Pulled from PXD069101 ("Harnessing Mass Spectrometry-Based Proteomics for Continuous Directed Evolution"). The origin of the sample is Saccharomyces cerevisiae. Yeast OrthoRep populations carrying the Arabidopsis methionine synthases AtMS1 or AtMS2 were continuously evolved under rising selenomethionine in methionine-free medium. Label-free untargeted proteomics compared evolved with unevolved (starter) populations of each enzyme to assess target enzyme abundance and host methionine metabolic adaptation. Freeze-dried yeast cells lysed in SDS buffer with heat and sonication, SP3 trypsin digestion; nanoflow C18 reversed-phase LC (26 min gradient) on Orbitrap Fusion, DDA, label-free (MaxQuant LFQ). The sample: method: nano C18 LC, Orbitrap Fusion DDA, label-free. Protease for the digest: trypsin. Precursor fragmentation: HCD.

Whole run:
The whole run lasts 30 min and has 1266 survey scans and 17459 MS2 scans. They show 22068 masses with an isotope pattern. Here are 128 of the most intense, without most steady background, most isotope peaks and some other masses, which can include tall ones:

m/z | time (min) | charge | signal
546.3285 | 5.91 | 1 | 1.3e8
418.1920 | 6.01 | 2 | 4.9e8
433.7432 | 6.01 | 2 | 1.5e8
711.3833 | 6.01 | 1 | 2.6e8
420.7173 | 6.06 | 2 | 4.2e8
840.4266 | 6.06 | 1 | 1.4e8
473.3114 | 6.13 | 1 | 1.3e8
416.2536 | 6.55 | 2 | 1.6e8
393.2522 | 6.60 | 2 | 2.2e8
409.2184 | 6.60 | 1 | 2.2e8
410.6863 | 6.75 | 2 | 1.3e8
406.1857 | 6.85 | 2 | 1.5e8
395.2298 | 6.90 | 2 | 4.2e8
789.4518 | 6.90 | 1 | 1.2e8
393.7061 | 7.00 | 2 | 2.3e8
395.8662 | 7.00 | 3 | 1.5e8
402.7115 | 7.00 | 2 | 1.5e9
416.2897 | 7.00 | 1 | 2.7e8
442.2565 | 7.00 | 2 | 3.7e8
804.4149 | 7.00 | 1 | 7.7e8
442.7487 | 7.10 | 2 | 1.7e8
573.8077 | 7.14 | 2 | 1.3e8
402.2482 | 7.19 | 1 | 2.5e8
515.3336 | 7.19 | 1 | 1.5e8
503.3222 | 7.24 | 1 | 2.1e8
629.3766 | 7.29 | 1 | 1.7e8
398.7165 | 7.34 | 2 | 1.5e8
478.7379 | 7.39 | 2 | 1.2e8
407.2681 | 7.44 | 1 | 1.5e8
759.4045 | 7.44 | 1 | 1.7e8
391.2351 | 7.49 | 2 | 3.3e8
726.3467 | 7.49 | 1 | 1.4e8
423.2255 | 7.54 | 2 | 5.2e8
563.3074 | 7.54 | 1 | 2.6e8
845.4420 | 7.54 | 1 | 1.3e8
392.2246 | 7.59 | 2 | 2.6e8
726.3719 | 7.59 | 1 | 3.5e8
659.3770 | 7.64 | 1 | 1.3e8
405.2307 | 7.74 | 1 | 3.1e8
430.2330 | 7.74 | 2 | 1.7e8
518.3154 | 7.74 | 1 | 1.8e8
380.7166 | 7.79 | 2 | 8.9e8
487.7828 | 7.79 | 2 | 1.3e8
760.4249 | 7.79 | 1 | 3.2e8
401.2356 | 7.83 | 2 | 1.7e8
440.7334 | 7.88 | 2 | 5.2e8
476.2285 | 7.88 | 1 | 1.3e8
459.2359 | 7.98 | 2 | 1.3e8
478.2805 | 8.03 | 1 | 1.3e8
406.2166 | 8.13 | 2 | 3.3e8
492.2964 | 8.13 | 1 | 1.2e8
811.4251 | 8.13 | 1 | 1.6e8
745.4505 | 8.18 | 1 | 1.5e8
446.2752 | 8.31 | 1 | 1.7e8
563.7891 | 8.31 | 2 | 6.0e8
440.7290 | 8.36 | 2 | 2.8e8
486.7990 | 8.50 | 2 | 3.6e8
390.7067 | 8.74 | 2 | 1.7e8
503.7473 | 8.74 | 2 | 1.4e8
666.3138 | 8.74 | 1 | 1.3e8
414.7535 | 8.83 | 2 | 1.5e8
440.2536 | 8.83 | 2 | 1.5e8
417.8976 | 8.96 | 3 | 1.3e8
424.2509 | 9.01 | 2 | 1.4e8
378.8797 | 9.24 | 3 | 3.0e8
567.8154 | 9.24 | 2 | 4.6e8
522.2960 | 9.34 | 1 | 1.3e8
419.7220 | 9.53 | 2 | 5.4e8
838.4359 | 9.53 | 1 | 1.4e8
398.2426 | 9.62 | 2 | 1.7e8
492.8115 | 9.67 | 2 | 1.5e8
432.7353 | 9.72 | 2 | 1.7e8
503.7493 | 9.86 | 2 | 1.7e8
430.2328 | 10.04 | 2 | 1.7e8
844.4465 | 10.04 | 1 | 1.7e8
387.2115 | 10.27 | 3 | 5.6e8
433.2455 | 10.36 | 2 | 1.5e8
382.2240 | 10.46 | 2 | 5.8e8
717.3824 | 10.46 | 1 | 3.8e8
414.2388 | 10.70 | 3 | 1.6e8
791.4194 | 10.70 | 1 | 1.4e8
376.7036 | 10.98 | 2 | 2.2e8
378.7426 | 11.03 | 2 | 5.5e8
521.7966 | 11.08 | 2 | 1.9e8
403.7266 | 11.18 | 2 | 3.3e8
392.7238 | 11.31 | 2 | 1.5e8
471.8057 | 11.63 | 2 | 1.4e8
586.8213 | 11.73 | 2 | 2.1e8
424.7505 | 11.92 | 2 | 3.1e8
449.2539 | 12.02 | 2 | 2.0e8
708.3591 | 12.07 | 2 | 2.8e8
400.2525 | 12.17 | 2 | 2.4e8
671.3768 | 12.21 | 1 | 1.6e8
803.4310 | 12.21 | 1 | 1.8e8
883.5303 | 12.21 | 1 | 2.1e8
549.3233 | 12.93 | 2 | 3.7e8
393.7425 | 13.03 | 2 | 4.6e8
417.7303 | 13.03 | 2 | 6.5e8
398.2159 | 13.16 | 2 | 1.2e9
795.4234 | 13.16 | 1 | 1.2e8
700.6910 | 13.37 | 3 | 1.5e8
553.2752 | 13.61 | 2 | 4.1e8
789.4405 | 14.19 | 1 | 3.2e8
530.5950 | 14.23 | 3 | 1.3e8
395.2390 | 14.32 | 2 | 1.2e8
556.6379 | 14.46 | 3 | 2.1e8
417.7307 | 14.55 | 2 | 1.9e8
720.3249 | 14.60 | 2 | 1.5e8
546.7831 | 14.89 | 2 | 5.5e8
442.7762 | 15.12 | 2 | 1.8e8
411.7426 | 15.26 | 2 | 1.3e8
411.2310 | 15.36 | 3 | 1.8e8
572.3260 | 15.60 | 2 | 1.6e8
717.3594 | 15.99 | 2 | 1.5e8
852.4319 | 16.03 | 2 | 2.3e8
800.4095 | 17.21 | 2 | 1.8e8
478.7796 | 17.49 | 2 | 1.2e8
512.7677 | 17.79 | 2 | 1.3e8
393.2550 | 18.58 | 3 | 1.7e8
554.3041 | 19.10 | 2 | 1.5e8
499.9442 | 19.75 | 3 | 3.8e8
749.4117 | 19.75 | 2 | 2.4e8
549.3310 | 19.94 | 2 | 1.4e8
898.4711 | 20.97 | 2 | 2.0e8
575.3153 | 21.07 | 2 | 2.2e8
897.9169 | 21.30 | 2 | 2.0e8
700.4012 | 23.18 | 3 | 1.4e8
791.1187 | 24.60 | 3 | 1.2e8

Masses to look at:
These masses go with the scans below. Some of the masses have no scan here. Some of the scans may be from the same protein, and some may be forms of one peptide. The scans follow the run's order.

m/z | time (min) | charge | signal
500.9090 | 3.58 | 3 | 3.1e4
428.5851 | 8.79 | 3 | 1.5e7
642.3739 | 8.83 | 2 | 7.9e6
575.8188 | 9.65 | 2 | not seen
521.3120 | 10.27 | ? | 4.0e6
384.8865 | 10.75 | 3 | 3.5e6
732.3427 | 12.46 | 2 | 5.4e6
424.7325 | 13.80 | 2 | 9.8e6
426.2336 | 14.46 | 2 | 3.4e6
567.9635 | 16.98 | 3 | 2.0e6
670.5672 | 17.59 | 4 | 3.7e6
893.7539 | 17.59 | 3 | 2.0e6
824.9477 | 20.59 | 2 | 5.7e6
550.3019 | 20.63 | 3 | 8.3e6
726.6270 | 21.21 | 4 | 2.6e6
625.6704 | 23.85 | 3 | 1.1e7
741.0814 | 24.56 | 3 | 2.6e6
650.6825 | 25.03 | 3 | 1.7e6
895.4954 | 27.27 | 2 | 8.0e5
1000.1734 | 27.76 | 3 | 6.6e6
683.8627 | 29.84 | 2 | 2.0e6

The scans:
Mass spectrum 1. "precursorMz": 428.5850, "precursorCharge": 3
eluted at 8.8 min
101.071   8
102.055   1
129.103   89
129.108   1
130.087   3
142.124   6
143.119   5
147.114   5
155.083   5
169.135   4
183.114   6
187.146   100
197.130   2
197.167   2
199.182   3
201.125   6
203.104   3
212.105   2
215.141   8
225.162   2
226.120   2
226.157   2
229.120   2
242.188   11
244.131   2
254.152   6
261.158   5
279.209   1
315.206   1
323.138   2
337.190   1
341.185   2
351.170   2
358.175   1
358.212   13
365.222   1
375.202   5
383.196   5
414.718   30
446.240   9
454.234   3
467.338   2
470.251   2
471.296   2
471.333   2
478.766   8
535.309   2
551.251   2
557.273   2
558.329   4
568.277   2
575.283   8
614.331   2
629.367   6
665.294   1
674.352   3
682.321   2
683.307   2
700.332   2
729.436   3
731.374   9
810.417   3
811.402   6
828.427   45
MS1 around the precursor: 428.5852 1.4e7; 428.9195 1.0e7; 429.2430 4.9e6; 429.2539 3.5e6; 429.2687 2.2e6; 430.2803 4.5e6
Marked peaks:
Imm-E: 102.055
y1-H2O: 129.103
y1-NH3: 130.087
y1: 147.114
internal PG: 155.083
a2: 187.146
b2-H2O: 197.130
internal VE-CO: 201.125
b2: 215.141
internal KP: 226.157
internal VE: 229.120
internal LK: 242.188
y2-NH3: 244.131
internal PGV: 254.152
y2: 261.158
y3-NH3: 358.175
y3: 375.202
internal PGVE: 383.196
y8(2+): 414.718
y4: 446.240
internal PGVEA: 454.234
y9-NH3(2+): 470.251
y9(2+): 478.766
y10(2+): 535.309
y5-H2O: 557.273
internal PGVEAN: 568.277
y5: 575.283
y6: 674.352
y7: 731.374
y8-H2O: 810.417
y8-NH3: 811.402
y8: 828.427
Candidates, best first: {"TILKPGVEANNK": "99%"}

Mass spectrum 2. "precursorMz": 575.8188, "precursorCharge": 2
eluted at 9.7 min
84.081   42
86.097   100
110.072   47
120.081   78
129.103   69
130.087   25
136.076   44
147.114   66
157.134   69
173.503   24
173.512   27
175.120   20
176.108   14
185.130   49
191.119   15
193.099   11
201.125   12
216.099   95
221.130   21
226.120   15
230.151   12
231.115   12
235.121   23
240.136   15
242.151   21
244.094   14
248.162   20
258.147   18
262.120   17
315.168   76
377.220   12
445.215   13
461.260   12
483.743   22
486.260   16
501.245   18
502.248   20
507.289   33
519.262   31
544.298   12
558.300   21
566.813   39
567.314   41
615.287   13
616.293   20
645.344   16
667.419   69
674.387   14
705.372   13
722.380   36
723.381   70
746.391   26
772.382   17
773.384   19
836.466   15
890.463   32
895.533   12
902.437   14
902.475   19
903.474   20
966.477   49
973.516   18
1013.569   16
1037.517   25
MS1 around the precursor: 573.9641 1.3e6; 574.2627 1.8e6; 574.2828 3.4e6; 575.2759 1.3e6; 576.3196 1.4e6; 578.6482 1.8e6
Marked peaks:
Imm-K-NH3: 84.081
Imm-L/I: 86.097
Imm-H: 110.072
y1-H2O: 129.103
y1-NH3: 130.087
y1: 147.114
y2-H2O: 230.151
b2: 235.121
y2: 248.162
y9(2+): 507.289
parent-H2O(2+): 566.813
parent-H2O(2+) iso1: 567.314
b7-H2O: 772.382
b8: 903.474
y9: 1013.569
Candidates, best first: {"HPQIDQALTK": "90%"}

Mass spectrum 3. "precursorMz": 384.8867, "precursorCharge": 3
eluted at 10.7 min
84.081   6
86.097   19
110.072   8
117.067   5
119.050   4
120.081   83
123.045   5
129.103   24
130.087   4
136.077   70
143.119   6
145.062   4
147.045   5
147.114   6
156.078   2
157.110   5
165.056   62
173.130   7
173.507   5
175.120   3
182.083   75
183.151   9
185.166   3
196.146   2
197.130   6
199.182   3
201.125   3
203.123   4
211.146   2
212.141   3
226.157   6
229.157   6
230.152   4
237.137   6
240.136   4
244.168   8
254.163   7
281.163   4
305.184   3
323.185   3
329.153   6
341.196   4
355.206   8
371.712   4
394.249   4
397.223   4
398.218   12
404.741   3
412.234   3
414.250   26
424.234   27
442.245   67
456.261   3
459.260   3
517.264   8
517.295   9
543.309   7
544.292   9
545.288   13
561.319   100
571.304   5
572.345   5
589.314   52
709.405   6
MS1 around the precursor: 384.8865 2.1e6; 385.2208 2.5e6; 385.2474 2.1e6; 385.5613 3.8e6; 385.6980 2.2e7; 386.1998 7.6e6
Marked peaks:
Imm-K-NH3: 84.081
Imm-L/I: 86.097
Imm-H: 110.072
a2: 117.067
y1-H2O: 129.103
y1-NH3: 130.087
b2: 145.062
y1: 147.114
y2-H2O: 226.157
y2: 244.168
y6(2+): 355.206
y7(2+): 404.741
y4: 459.260
y5: 572.345
y6: 709.405
Candidates, best first: {"SGSIVHINTPK": "90%"}

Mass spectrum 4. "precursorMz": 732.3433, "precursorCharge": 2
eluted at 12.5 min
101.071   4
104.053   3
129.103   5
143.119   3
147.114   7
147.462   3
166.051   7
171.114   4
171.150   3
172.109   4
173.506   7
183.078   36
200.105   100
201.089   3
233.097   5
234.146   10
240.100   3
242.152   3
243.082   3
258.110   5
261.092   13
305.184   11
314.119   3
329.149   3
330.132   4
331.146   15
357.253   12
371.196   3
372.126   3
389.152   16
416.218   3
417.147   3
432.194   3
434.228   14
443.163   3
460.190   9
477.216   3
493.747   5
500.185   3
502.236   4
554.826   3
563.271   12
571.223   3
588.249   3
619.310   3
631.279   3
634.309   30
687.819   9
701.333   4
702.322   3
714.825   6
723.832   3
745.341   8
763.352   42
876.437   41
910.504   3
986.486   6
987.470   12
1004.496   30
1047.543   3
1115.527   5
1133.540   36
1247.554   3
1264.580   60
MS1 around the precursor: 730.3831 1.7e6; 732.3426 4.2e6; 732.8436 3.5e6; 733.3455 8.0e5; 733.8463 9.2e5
Marked peaks:
Imm-Q: 101.071
Imm-M: 104.053
y1-H2O: 129.103
y1: 147.114
a2: 172.109
b2-NH3: 183.078
b2: 200.105
internal EA: 201.089
internal ME-CO: 233.097
y2: 234.146
internal EQ-H2O: 240.100
internal QL: 242.152
internal ME-H2O: 243.082
internal EQ: 258.110
internal ME: 261.092
y3: 305.184
b3-NH3: 314.119
internal EAE: 330.132
b3: 331.146
internal EQL: 371.196
internal QME: 389.152
y4-H2O: 416.218
a4: 432.194
y4: 434.228
b4-NH3: 443.163
b4: 460.190
y9-H2O(2+): 493.747
internal MEQL: 502.236
y5: 563.271
b5-NH3: 571.223
b5: 588.249
y6: 634.309
y12-H2O(2+): 687.819
b6: 701.333
parent-NH3(2+): 723.832
y7-H2O: 745.341
y7: 763.352
y8: 876.437
y9-H2O: 986.486
y9-NH3: 987.470
y9: 1004.496
y10-H2O: 1115.527
y10: 1133.540
y11-NH3: 1247.554
y11: 1264.580
Candidates, best first: {"AQMEQLEAEEASK": "99%"}

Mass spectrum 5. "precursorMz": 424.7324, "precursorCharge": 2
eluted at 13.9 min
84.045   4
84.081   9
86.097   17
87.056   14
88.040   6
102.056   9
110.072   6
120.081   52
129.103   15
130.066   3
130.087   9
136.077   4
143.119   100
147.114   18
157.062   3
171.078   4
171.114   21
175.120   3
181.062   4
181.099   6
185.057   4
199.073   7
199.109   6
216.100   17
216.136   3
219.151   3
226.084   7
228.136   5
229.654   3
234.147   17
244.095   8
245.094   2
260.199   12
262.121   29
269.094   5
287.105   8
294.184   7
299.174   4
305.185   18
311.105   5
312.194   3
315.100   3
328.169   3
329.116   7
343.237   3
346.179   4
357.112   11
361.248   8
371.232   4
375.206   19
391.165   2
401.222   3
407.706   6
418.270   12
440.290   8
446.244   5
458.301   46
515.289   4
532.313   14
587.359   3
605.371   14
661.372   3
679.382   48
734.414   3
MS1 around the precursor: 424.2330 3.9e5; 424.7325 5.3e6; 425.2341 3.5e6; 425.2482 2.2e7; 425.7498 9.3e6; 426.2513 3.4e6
Marked peaks:
Imm-E-H2O: 84.045
Imm-K-NH3: 84.081
Imm-L/I: 86.097
a1: 87.056
Imm-E: 102.056
Imm-F: 120.081
y1-H2O: 129.103
y1-NH3: 130.087
y1: 147.114
a2: 216.100
b2-H2O: 226.084
y4(2+): 229.654
b2: 244.095
y2: 260.199
y5-H2O(2+): 294.184
internal PTL: 312.194
internal FPT-H2O: 328.169
y3-H2O: 343.237
internal FPT: 346.179
y3: 361.248
b3: 391.165
y4-H2O: 440.290
y4: 458.301
y5-H2O: 587.359
y5: 605.371
y6: 734.414
Candidates, best first: {"NEFPTLK": "99%"}
Looks chimeric with: AVFNLASK, charge 2, m/z 425.25; its peaks: b2 171.114, y2 234.147, y3 305.185, y4 418.270, y5 532.313, y6 679.382

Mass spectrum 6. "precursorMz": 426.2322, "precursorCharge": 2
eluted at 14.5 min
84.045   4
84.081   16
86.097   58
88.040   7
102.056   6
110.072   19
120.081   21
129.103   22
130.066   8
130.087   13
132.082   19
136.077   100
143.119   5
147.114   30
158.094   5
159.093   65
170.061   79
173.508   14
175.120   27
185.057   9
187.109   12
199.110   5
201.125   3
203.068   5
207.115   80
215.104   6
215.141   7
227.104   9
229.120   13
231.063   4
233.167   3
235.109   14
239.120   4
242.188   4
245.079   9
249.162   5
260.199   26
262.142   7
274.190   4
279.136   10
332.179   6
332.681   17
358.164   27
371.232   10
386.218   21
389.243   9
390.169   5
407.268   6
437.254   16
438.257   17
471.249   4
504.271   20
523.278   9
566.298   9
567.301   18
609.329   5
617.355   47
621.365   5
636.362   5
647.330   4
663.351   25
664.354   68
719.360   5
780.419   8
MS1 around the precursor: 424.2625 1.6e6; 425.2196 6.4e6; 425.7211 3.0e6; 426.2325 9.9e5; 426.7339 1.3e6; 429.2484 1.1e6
Marked peaks:
Imm-E-H2O: 84.045
Imm-K-NH3: 84.081
Imm-L/I: 86.097
Imm-D: 88.040
Imm-E: 102.056
y1-H2O: 129.103
y1-NH3: 130.087
Imm-Y: 136.077
y1: 147.114
a2: 207.115
b2: 235.109
y2-H2O: 242.188
y2: 260.199
internal LDE: 358.164
y3-H2O: 371.232
y3: 389.243
internal LDEL: 471.249
y4: 504.271
y5: 617.355
y6: 780.419
Candidates, best first: {"AYLDELK": "99%"}

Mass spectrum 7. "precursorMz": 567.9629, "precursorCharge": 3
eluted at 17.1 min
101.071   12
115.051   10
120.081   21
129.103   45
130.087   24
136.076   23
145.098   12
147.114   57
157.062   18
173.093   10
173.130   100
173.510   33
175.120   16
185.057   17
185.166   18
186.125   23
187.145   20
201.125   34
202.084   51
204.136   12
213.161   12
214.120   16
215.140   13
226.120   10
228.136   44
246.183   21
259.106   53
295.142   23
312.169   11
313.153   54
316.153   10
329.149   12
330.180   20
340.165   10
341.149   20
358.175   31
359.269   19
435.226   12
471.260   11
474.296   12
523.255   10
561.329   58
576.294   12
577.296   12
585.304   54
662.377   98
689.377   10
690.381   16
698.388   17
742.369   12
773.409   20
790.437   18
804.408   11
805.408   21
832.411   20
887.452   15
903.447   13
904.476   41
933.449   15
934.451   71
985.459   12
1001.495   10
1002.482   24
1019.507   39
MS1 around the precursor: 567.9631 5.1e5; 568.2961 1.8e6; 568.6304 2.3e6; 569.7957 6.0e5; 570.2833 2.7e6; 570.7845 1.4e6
Marked peaks:
Imm-Q: 101.071
y1-H2O: 129.103
y1-NH3: 130.087
y1: 147.114
y2-H2O: 186.125
y2: 204.136
b5: 585.304
b6: 698.388
y7: 832.411
y8: 903.447
Candidates, best first: {"ERDALLTAEEEQLGK": "90%"}

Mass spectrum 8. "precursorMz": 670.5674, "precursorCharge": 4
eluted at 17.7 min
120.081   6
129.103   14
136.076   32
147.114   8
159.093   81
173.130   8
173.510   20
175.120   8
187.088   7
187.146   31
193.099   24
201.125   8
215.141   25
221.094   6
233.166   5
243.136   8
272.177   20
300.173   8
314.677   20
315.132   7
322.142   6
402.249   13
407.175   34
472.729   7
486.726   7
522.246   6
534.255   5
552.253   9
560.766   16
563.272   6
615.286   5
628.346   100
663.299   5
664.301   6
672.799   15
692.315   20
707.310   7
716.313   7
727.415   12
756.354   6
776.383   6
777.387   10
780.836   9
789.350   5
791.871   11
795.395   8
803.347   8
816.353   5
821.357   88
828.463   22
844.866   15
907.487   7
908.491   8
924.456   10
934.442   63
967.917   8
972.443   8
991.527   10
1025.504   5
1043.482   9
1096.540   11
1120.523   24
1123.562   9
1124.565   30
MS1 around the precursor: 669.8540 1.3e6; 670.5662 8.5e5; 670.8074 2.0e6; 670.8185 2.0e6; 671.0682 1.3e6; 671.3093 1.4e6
Marked peaks:
Imm-Y: 136.076
Imm-W: 159.093
y1: 175.120
y5(2+): 314.677
y3: 402.249
b9(2+): 486.726
b10(2+): 522.246
b11(2+): 615.286
y5: 628.346
b12(2+): 672.799
b13-H2O(2+): 707.310
b13(2+): 716.313
y6: 727.415
b14(2+): 780.836
b7: 816.353
y7: 828.463
b15(2+): 844.866
b17-H2O(2+): 967.917
b9: 972.443
y8: 991.527
b10: 1043.482
Candidates, best first: {"RKEDDGDGVAWDSEQYTVPEVQR": "99%"}

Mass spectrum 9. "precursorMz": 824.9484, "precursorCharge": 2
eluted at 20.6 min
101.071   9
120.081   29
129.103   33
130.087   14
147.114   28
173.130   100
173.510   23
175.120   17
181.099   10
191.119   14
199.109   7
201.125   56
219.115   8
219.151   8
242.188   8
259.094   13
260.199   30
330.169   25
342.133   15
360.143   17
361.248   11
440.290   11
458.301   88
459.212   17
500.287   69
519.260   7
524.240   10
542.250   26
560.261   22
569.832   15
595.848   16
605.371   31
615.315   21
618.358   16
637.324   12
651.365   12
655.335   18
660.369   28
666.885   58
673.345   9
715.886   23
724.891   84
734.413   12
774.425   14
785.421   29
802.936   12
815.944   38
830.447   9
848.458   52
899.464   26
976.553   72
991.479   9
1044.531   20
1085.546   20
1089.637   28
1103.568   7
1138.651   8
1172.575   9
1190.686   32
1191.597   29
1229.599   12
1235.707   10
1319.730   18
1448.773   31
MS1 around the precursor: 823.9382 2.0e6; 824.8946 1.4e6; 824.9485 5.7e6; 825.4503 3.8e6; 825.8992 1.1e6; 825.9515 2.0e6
Relative to scan 5, the neutral mass is about 800.43 Da heavier. The peaks in common include that scan's y1, y2, y3, y4, y5 and y6. Moved by the same mass: that scan's b2 to 1044.531 (b9 here), b3 to 1191.597 (b10 here).
Marked peaks:
Imm-F: 120.081
y1-H2O: 129.103
y1-NH3: 130.087
y1: 147.114
a2: 173.130
internal PT-H2O: 181.099
internal PT: 199.109
b2: 201.125
y2-H2O: 242.188
internal EE: 259.094
y2: 260.199
b3: 330.169
internal EET-H2O: 342.133
internal EET: 360.143
y3: 361.248
y4-H2O: 440.290
y4: 458.301
b4: 459.212
internal KNEF: 519.260
b5-H2O: 542.250
b5: 560.261
y10(2+): 595.848
y5: 605.371
y11-H2O(2+): 651.365
b6-H2O: 655.335
y11(2+): 660.369
b6: 673.345
y12-H2O(2+): 715.886
y12(2+): 724.891
y6: 734.413
y13(2+): 774.425
parent-H2O(2+): 815.944
y7-H2O: 830.447
y7: 848.458
y8: 976.553
b9: 1044.531
y9: 1089.637
y10: 1190.686
b10: 1191.597
y11: 1319.730
y12: 1448.773
Candidates, best first: {"TVEETIKNEFPTLK": "99%"}

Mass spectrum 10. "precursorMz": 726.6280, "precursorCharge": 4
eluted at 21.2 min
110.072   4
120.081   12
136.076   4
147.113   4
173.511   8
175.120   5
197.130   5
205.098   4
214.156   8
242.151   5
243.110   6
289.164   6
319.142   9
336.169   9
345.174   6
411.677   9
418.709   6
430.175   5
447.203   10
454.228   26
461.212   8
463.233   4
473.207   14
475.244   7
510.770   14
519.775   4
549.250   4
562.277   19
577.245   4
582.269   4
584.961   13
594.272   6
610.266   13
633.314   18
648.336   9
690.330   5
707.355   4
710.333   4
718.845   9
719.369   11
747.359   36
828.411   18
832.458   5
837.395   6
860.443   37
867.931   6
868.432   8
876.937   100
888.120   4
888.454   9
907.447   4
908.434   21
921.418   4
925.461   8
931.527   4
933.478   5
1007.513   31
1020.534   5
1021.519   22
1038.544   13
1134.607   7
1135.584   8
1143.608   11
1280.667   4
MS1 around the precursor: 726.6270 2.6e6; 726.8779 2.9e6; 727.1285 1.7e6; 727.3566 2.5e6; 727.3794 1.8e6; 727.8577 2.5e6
Marked peaks:
Imm-H: 110.072
Imm-F: 120.081
Imm-Y: 136.076
y1: 147.113
internal GF: 205.098
a2: 214.156
b2: 242.151
internal GQG: 243.110
b7-H2O(2+): 345.174
b8-H2O(2+): 418.709
b9-H2O(2+): 454.228
b9(2+): 463.233
internal PPYD: 473.207
b10-H2O(2+): 510.770
b10(2+): 519.775
y17(3+): 584.961
internal PPYDH: 610.266
y7: 648.336
b7-NH3: 690.330
b7: 707.355
y8: 719.369
y16(2+): 828.411
y9: 832.458
b8-NH3: 837.395
y17-H2O(2+): 867.931
y17-NH3(2+): 868.432
y17(2+): 876.937
y26(3+): 888.120
y26(3+) iso1: 888.454
b9-H2O: 907.447
b9-NH3: 908.434
b9: 925.461
y10: 931.527
y18(2+): 933.478
b10-H2O: 1020.534
b10-NH3: 1021.519
b10: 1038.544
b11-NH3: 1134.607
y12: 1143.608
y13: 1280.667
Candidates, best first: {"QLAAEHGFALIPPYDHPDVIAGQGTSAK": "90%"}

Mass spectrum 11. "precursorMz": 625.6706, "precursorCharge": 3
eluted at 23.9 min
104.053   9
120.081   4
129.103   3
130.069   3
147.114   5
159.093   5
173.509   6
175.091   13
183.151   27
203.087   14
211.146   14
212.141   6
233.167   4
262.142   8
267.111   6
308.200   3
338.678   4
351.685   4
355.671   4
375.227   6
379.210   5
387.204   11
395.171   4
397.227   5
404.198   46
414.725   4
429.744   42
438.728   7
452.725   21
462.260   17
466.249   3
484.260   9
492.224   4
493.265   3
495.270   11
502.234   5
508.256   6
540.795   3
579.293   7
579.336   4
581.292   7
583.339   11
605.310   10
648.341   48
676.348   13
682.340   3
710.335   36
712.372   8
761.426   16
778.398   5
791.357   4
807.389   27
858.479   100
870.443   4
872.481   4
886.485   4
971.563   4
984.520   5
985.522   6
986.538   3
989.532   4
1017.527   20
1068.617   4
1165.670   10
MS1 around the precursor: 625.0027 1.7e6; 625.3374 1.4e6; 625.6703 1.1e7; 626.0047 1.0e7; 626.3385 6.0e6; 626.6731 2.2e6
Marked peaks:
Imm-M: 104.053
y1-H2O: 129.103
y1: 147.114
Imm-W: 159.093
a2: 175.091
internal PL-CO: 183.151
b2: 203.087
internal PL: 211.146
y2: 262.142
internal HE: 267.111
internal PPL: 308.200
b6(2+): 355.671
y3: 375.227
internal LQH: 379.210
internal IWS: 387.204
internal QHE: 395.171
internal PIW: 397.227
b7(2+): 404.198
y7(2+): 429.744
b8(2+): 452.725
y4: 462.260
internal PIWS: 484.260
internal QHEP: 492.224
internal WSLD: 502.234
internal LQHE: 508.256
b5: 581.292
y10(2+): 583.339
y5: 648.341
a6: 682.340
b6: 710.335
internal PIWSLD: 712.372
y6: 761.426
b7: 807.389
y7: 858.479
y15(2+): 872.481
y8: 971.563
a9: 989.532
b9: 1017.527
y9: 1068.617
y10: 1165.670
Candidates, best first: {"MALQHEPPLPIWSLDK": "99%"}

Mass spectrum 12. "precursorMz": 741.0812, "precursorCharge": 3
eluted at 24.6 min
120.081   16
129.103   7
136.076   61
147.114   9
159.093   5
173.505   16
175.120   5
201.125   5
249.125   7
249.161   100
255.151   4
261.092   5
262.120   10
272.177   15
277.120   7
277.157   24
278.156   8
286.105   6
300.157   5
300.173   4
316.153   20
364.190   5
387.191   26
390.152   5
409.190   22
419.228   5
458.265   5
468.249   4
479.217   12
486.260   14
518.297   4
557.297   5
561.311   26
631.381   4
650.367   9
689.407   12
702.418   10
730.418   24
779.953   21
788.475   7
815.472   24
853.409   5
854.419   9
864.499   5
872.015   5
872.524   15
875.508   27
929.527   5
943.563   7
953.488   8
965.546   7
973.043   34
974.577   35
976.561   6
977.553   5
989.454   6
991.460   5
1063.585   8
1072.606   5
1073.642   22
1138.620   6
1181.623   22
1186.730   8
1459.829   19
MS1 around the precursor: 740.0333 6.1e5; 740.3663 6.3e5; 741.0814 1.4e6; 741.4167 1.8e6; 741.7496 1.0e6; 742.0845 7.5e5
Marked peaks:
y1-H2O: 129.103
Imm-Y: 136.076
y1: 147.114
internal IS: 201.125
a2: 249.161
b2: 277.157
y2: 278.156
internal DLA: 300.157
internal ISD: 316.153
b3: 364.190
internal SDLA: 387.191
b4: 479.217
y5: 561.311
y6: 689.407
y14(2+): 730.418
y15(2+): 779.953
y7: 788.475
y16(2+): 815.472
y17(2+): 872.015
y8: 875.508
y18(2+): 929.527
y19(2+): 973.043
y9: 974.577
y10: 1073.642
y11: 1186.730
y14: 1459.829
Candidates, best first: {"YISDLAVGSELVVSVKPSVMK": "99%"}

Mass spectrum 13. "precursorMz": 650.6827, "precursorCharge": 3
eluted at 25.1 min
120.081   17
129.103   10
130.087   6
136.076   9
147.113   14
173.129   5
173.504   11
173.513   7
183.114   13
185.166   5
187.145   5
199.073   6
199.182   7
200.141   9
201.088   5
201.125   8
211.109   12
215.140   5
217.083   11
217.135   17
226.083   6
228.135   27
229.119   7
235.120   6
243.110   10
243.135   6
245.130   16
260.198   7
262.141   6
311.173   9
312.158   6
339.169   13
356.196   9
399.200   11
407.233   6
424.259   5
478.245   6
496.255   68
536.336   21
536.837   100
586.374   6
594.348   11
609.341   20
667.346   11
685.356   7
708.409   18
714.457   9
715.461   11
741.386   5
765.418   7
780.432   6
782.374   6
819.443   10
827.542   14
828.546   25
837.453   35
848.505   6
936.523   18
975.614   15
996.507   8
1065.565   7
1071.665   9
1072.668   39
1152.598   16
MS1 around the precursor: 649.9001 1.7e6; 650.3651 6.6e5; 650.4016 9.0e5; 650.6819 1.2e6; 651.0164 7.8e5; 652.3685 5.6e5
Marked peaks:
y1-H2O: 129.103
y1-NH3: 130.087
y1: 147.113
b2-NH3: 226.083
b2: 243.110
y2: 262.141
b3-NH3: 339.169
b3: 356.196
y3: 399.200
y4-H2O: 478.245
y4: 496.255
y5: 609.341
b6-H2O: 667.346
b6: 685.356
y6: 708.409
y13(2+): 741.386
b7-H2O: 780.432
y7-H2O: 819.443
y7: 837.453
y8: 936.523
b9-H2O: 996.507
y9: 1065.565
y10: 1152.598
Candidates, best first: {"QNLIESISEVEVLPHDK": "99%"}

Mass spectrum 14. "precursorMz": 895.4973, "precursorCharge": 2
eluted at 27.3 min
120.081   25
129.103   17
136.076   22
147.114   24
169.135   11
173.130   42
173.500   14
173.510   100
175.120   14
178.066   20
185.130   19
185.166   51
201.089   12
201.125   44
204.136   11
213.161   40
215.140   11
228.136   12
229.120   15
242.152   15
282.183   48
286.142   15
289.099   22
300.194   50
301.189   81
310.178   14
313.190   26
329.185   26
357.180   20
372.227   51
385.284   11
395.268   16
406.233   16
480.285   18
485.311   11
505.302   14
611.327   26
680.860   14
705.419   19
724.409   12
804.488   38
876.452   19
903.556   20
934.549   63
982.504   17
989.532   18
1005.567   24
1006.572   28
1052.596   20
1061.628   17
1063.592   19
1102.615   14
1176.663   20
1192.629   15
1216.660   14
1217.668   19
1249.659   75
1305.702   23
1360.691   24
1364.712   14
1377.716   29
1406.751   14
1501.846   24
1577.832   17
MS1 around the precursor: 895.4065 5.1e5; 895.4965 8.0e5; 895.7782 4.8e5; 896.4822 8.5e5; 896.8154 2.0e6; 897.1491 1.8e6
Marked peaks:
y1-H2O: 129.103
Imm-Y: 136.076
y1: 147.114
a2: 185.166
b2: 213.161
b3-H2O: 282.183
b3: 300.194
y2: 310.178
internal SIQ: 329.185
b4-H2O: 395.268
y3-NH3: 406.233
y4: 480.285
y5: 611.327
y6: 724.409
y8: 934.549
y9: 1063.592
y10: 1192.629
y11: 1249.659
y12-NH3: 1360.691
y12: 1377.716
y14: 1577.832
Candidates, best first: {"VISIQGEEPLIMGLYK": "99%"}

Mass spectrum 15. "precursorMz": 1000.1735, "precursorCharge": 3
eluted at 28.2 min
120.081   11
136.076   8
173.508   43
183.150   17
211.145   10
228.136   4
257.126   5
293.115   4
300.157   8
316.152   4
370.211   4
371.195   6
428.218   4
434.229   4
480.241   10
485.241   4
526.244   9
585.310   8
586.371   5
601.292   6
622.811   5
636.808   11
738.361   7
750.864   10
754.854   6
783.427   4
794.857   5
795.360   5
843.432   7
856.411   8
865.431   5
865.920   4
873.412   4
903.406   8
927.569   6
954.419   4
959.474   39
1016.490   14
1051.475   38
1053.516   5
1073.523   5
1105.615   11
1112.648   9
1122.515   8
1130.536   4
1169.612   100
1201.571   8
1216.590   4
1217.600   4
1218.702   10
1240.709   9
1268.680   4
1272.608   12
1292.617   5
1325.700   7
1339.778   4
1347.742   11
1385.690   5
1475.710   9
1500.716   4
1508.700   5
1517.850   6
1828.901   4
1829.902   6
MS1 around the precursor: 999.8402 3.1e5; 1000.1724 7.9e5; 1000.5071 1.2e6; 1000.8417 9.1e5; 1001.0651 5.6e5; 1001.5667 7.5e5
Marked peaks:
Imm-F: 120.081
internal PL-CO: 183.150
internal PL: 211.145
internal IGG: 228.136
internal GGAA: 257.126
internal AID: 300.157
internal AAID: 371.195
y4: 434.229
y9(2+): 480.241
y11(2+): 585.310
b11(2+): 601.292
b12(2+): 636.808
b14(2+): 750.864
b17-H2O(2+): 856.411
b7: 903.406
y9: 959.474
b8: 1016.490
b10: 1130.536
y11: 1169.612
b11: 1201.571
b24-NH3(2+): 1217.600
y12: 1268.680
b12: 1272.608
y13: 1325.700
b13: 1385.690
b14: 1500.716
b18: 1828.901
b18 iso1: 1829.902
Candidates, best first: {"FDFENHLIGGAAIDATGVPLPDEALEASK as its M+1 isotope": "90%"}

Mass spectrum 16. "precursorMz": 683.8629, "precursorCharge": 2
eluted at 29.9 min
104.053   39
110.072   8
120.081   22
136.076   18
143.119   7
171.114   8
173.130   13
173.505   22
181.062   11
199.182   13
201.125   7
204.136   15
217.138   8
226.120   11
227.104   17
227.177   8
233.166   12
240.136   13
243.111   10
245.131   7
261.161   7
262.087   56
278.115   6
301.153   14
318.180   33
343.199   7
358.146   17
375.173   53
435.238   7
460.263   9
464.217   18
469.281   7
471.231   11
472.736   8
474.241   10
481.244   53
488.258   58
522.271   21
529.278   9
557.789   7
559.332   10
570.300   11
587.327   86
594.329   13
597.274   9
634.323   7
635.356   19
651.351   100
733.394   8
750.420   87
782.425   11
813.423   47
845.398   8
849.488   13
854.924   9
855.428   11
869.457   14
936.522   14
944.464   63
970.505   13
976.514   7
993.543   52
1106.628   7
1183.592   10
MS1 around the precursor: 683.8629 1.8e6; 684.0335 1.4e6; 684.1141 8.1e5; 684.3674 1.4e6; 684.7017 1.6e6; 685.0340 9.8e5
Marked peaks:
Imm-M: 104.053
Imm-Y: 136.076
internal IG-CO: 143.119
internal IG: 171.114
y2: 204.136
internal YN: 278.115
y3-NH3: 301.153
y3: 318.180
internal GSVV: 343.199
y4-NH3: 464.217
y4: 481.244
y5: 594.329
y6-NH3: 634.323
y6: 651.351
y7-NH3: 733.394
y7: 750.420
y8: 849.488
y9: 936.522
y10-NH3: 976.514
y10: 993.543
y11: 1106.628
Candidates, best first: {"EMIGSVVGIYNGK": "99%"}

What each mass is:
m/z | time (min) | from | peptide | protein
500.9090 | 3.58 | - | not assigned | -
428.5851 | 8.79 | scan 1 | TILKPGVEANNK | TKL1
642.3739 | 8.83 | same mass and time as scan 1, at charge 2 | TILKPGVEANNK | TKL1
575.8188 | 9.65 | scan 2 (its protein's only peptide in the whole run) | HPQIDQALTK | BUD32 (rests on one peptide)
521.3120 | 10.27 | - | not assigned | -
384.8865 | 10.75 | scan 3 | SGSIVHINTPK | SRY1
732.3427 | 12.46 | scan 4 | AQMEQLEAEEASK | LSO2
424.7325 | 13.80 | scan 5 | NEFPTLK | LEU2
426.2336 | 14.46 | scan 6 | AYLDELK | COX6
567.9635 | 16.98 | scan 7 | ERDALLTAEEEQLGK | LSO2
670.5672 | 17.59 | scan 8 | RKEDDGDGVAWDSEQYTVPEVQR | LEU2
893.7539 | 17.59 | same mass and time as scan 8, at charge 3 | RKEDDGDGVAWDSEQYTVPEVQR | LEU2
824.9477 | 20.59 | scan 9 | TVEETIKNEFPTLK | LEU2
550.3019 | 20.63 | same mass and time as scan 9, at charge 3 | TVEETIKNEFPTLK | LEU2
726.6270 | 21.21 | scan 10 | QLAAEHGFALIPPYDHPDVIAGQGTSAK | SRY1
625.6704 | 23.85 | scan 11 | MALQHEPPLPIWSLDK | LEU2
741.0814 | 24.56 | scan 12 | YISDLAVGSELVVSVKPSVMK | MET10
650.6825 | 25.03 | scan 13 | QNLIESISEVEVLPHDK | SDS22
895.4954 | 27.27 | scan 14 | VISIQGEEPLIMGLYK | SDS24
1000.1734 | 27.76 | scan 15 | FDFENHLIGGAAIDATGVPLPDEALEASK as its M+1 isotope | LEU2
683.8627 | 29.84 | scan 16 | EMIGSVVGIYNGK | RPS15

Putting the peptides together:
- Scans 3 and 10: 2 peptides of L-threo-3-hydroxyaspartate ammonia-lyase (SRY1, P36007). These scans cover residues 135-162 and 217-227 of its 326 residues.
- Scans 4 and 7: 2 peptides of Protein LSO2 (LSO2, Q3E772). These scans cover residues 29-41 and 69-83 of its 92 residues.
- Scans 5, 8, 9, 11 and 15: 5 peptides of 3-isopropylmalate dehydrogenase (LEU2, P04173). These scans cover residues 39-67, 147-169, 177-192 and 205-218 of its 364 residues.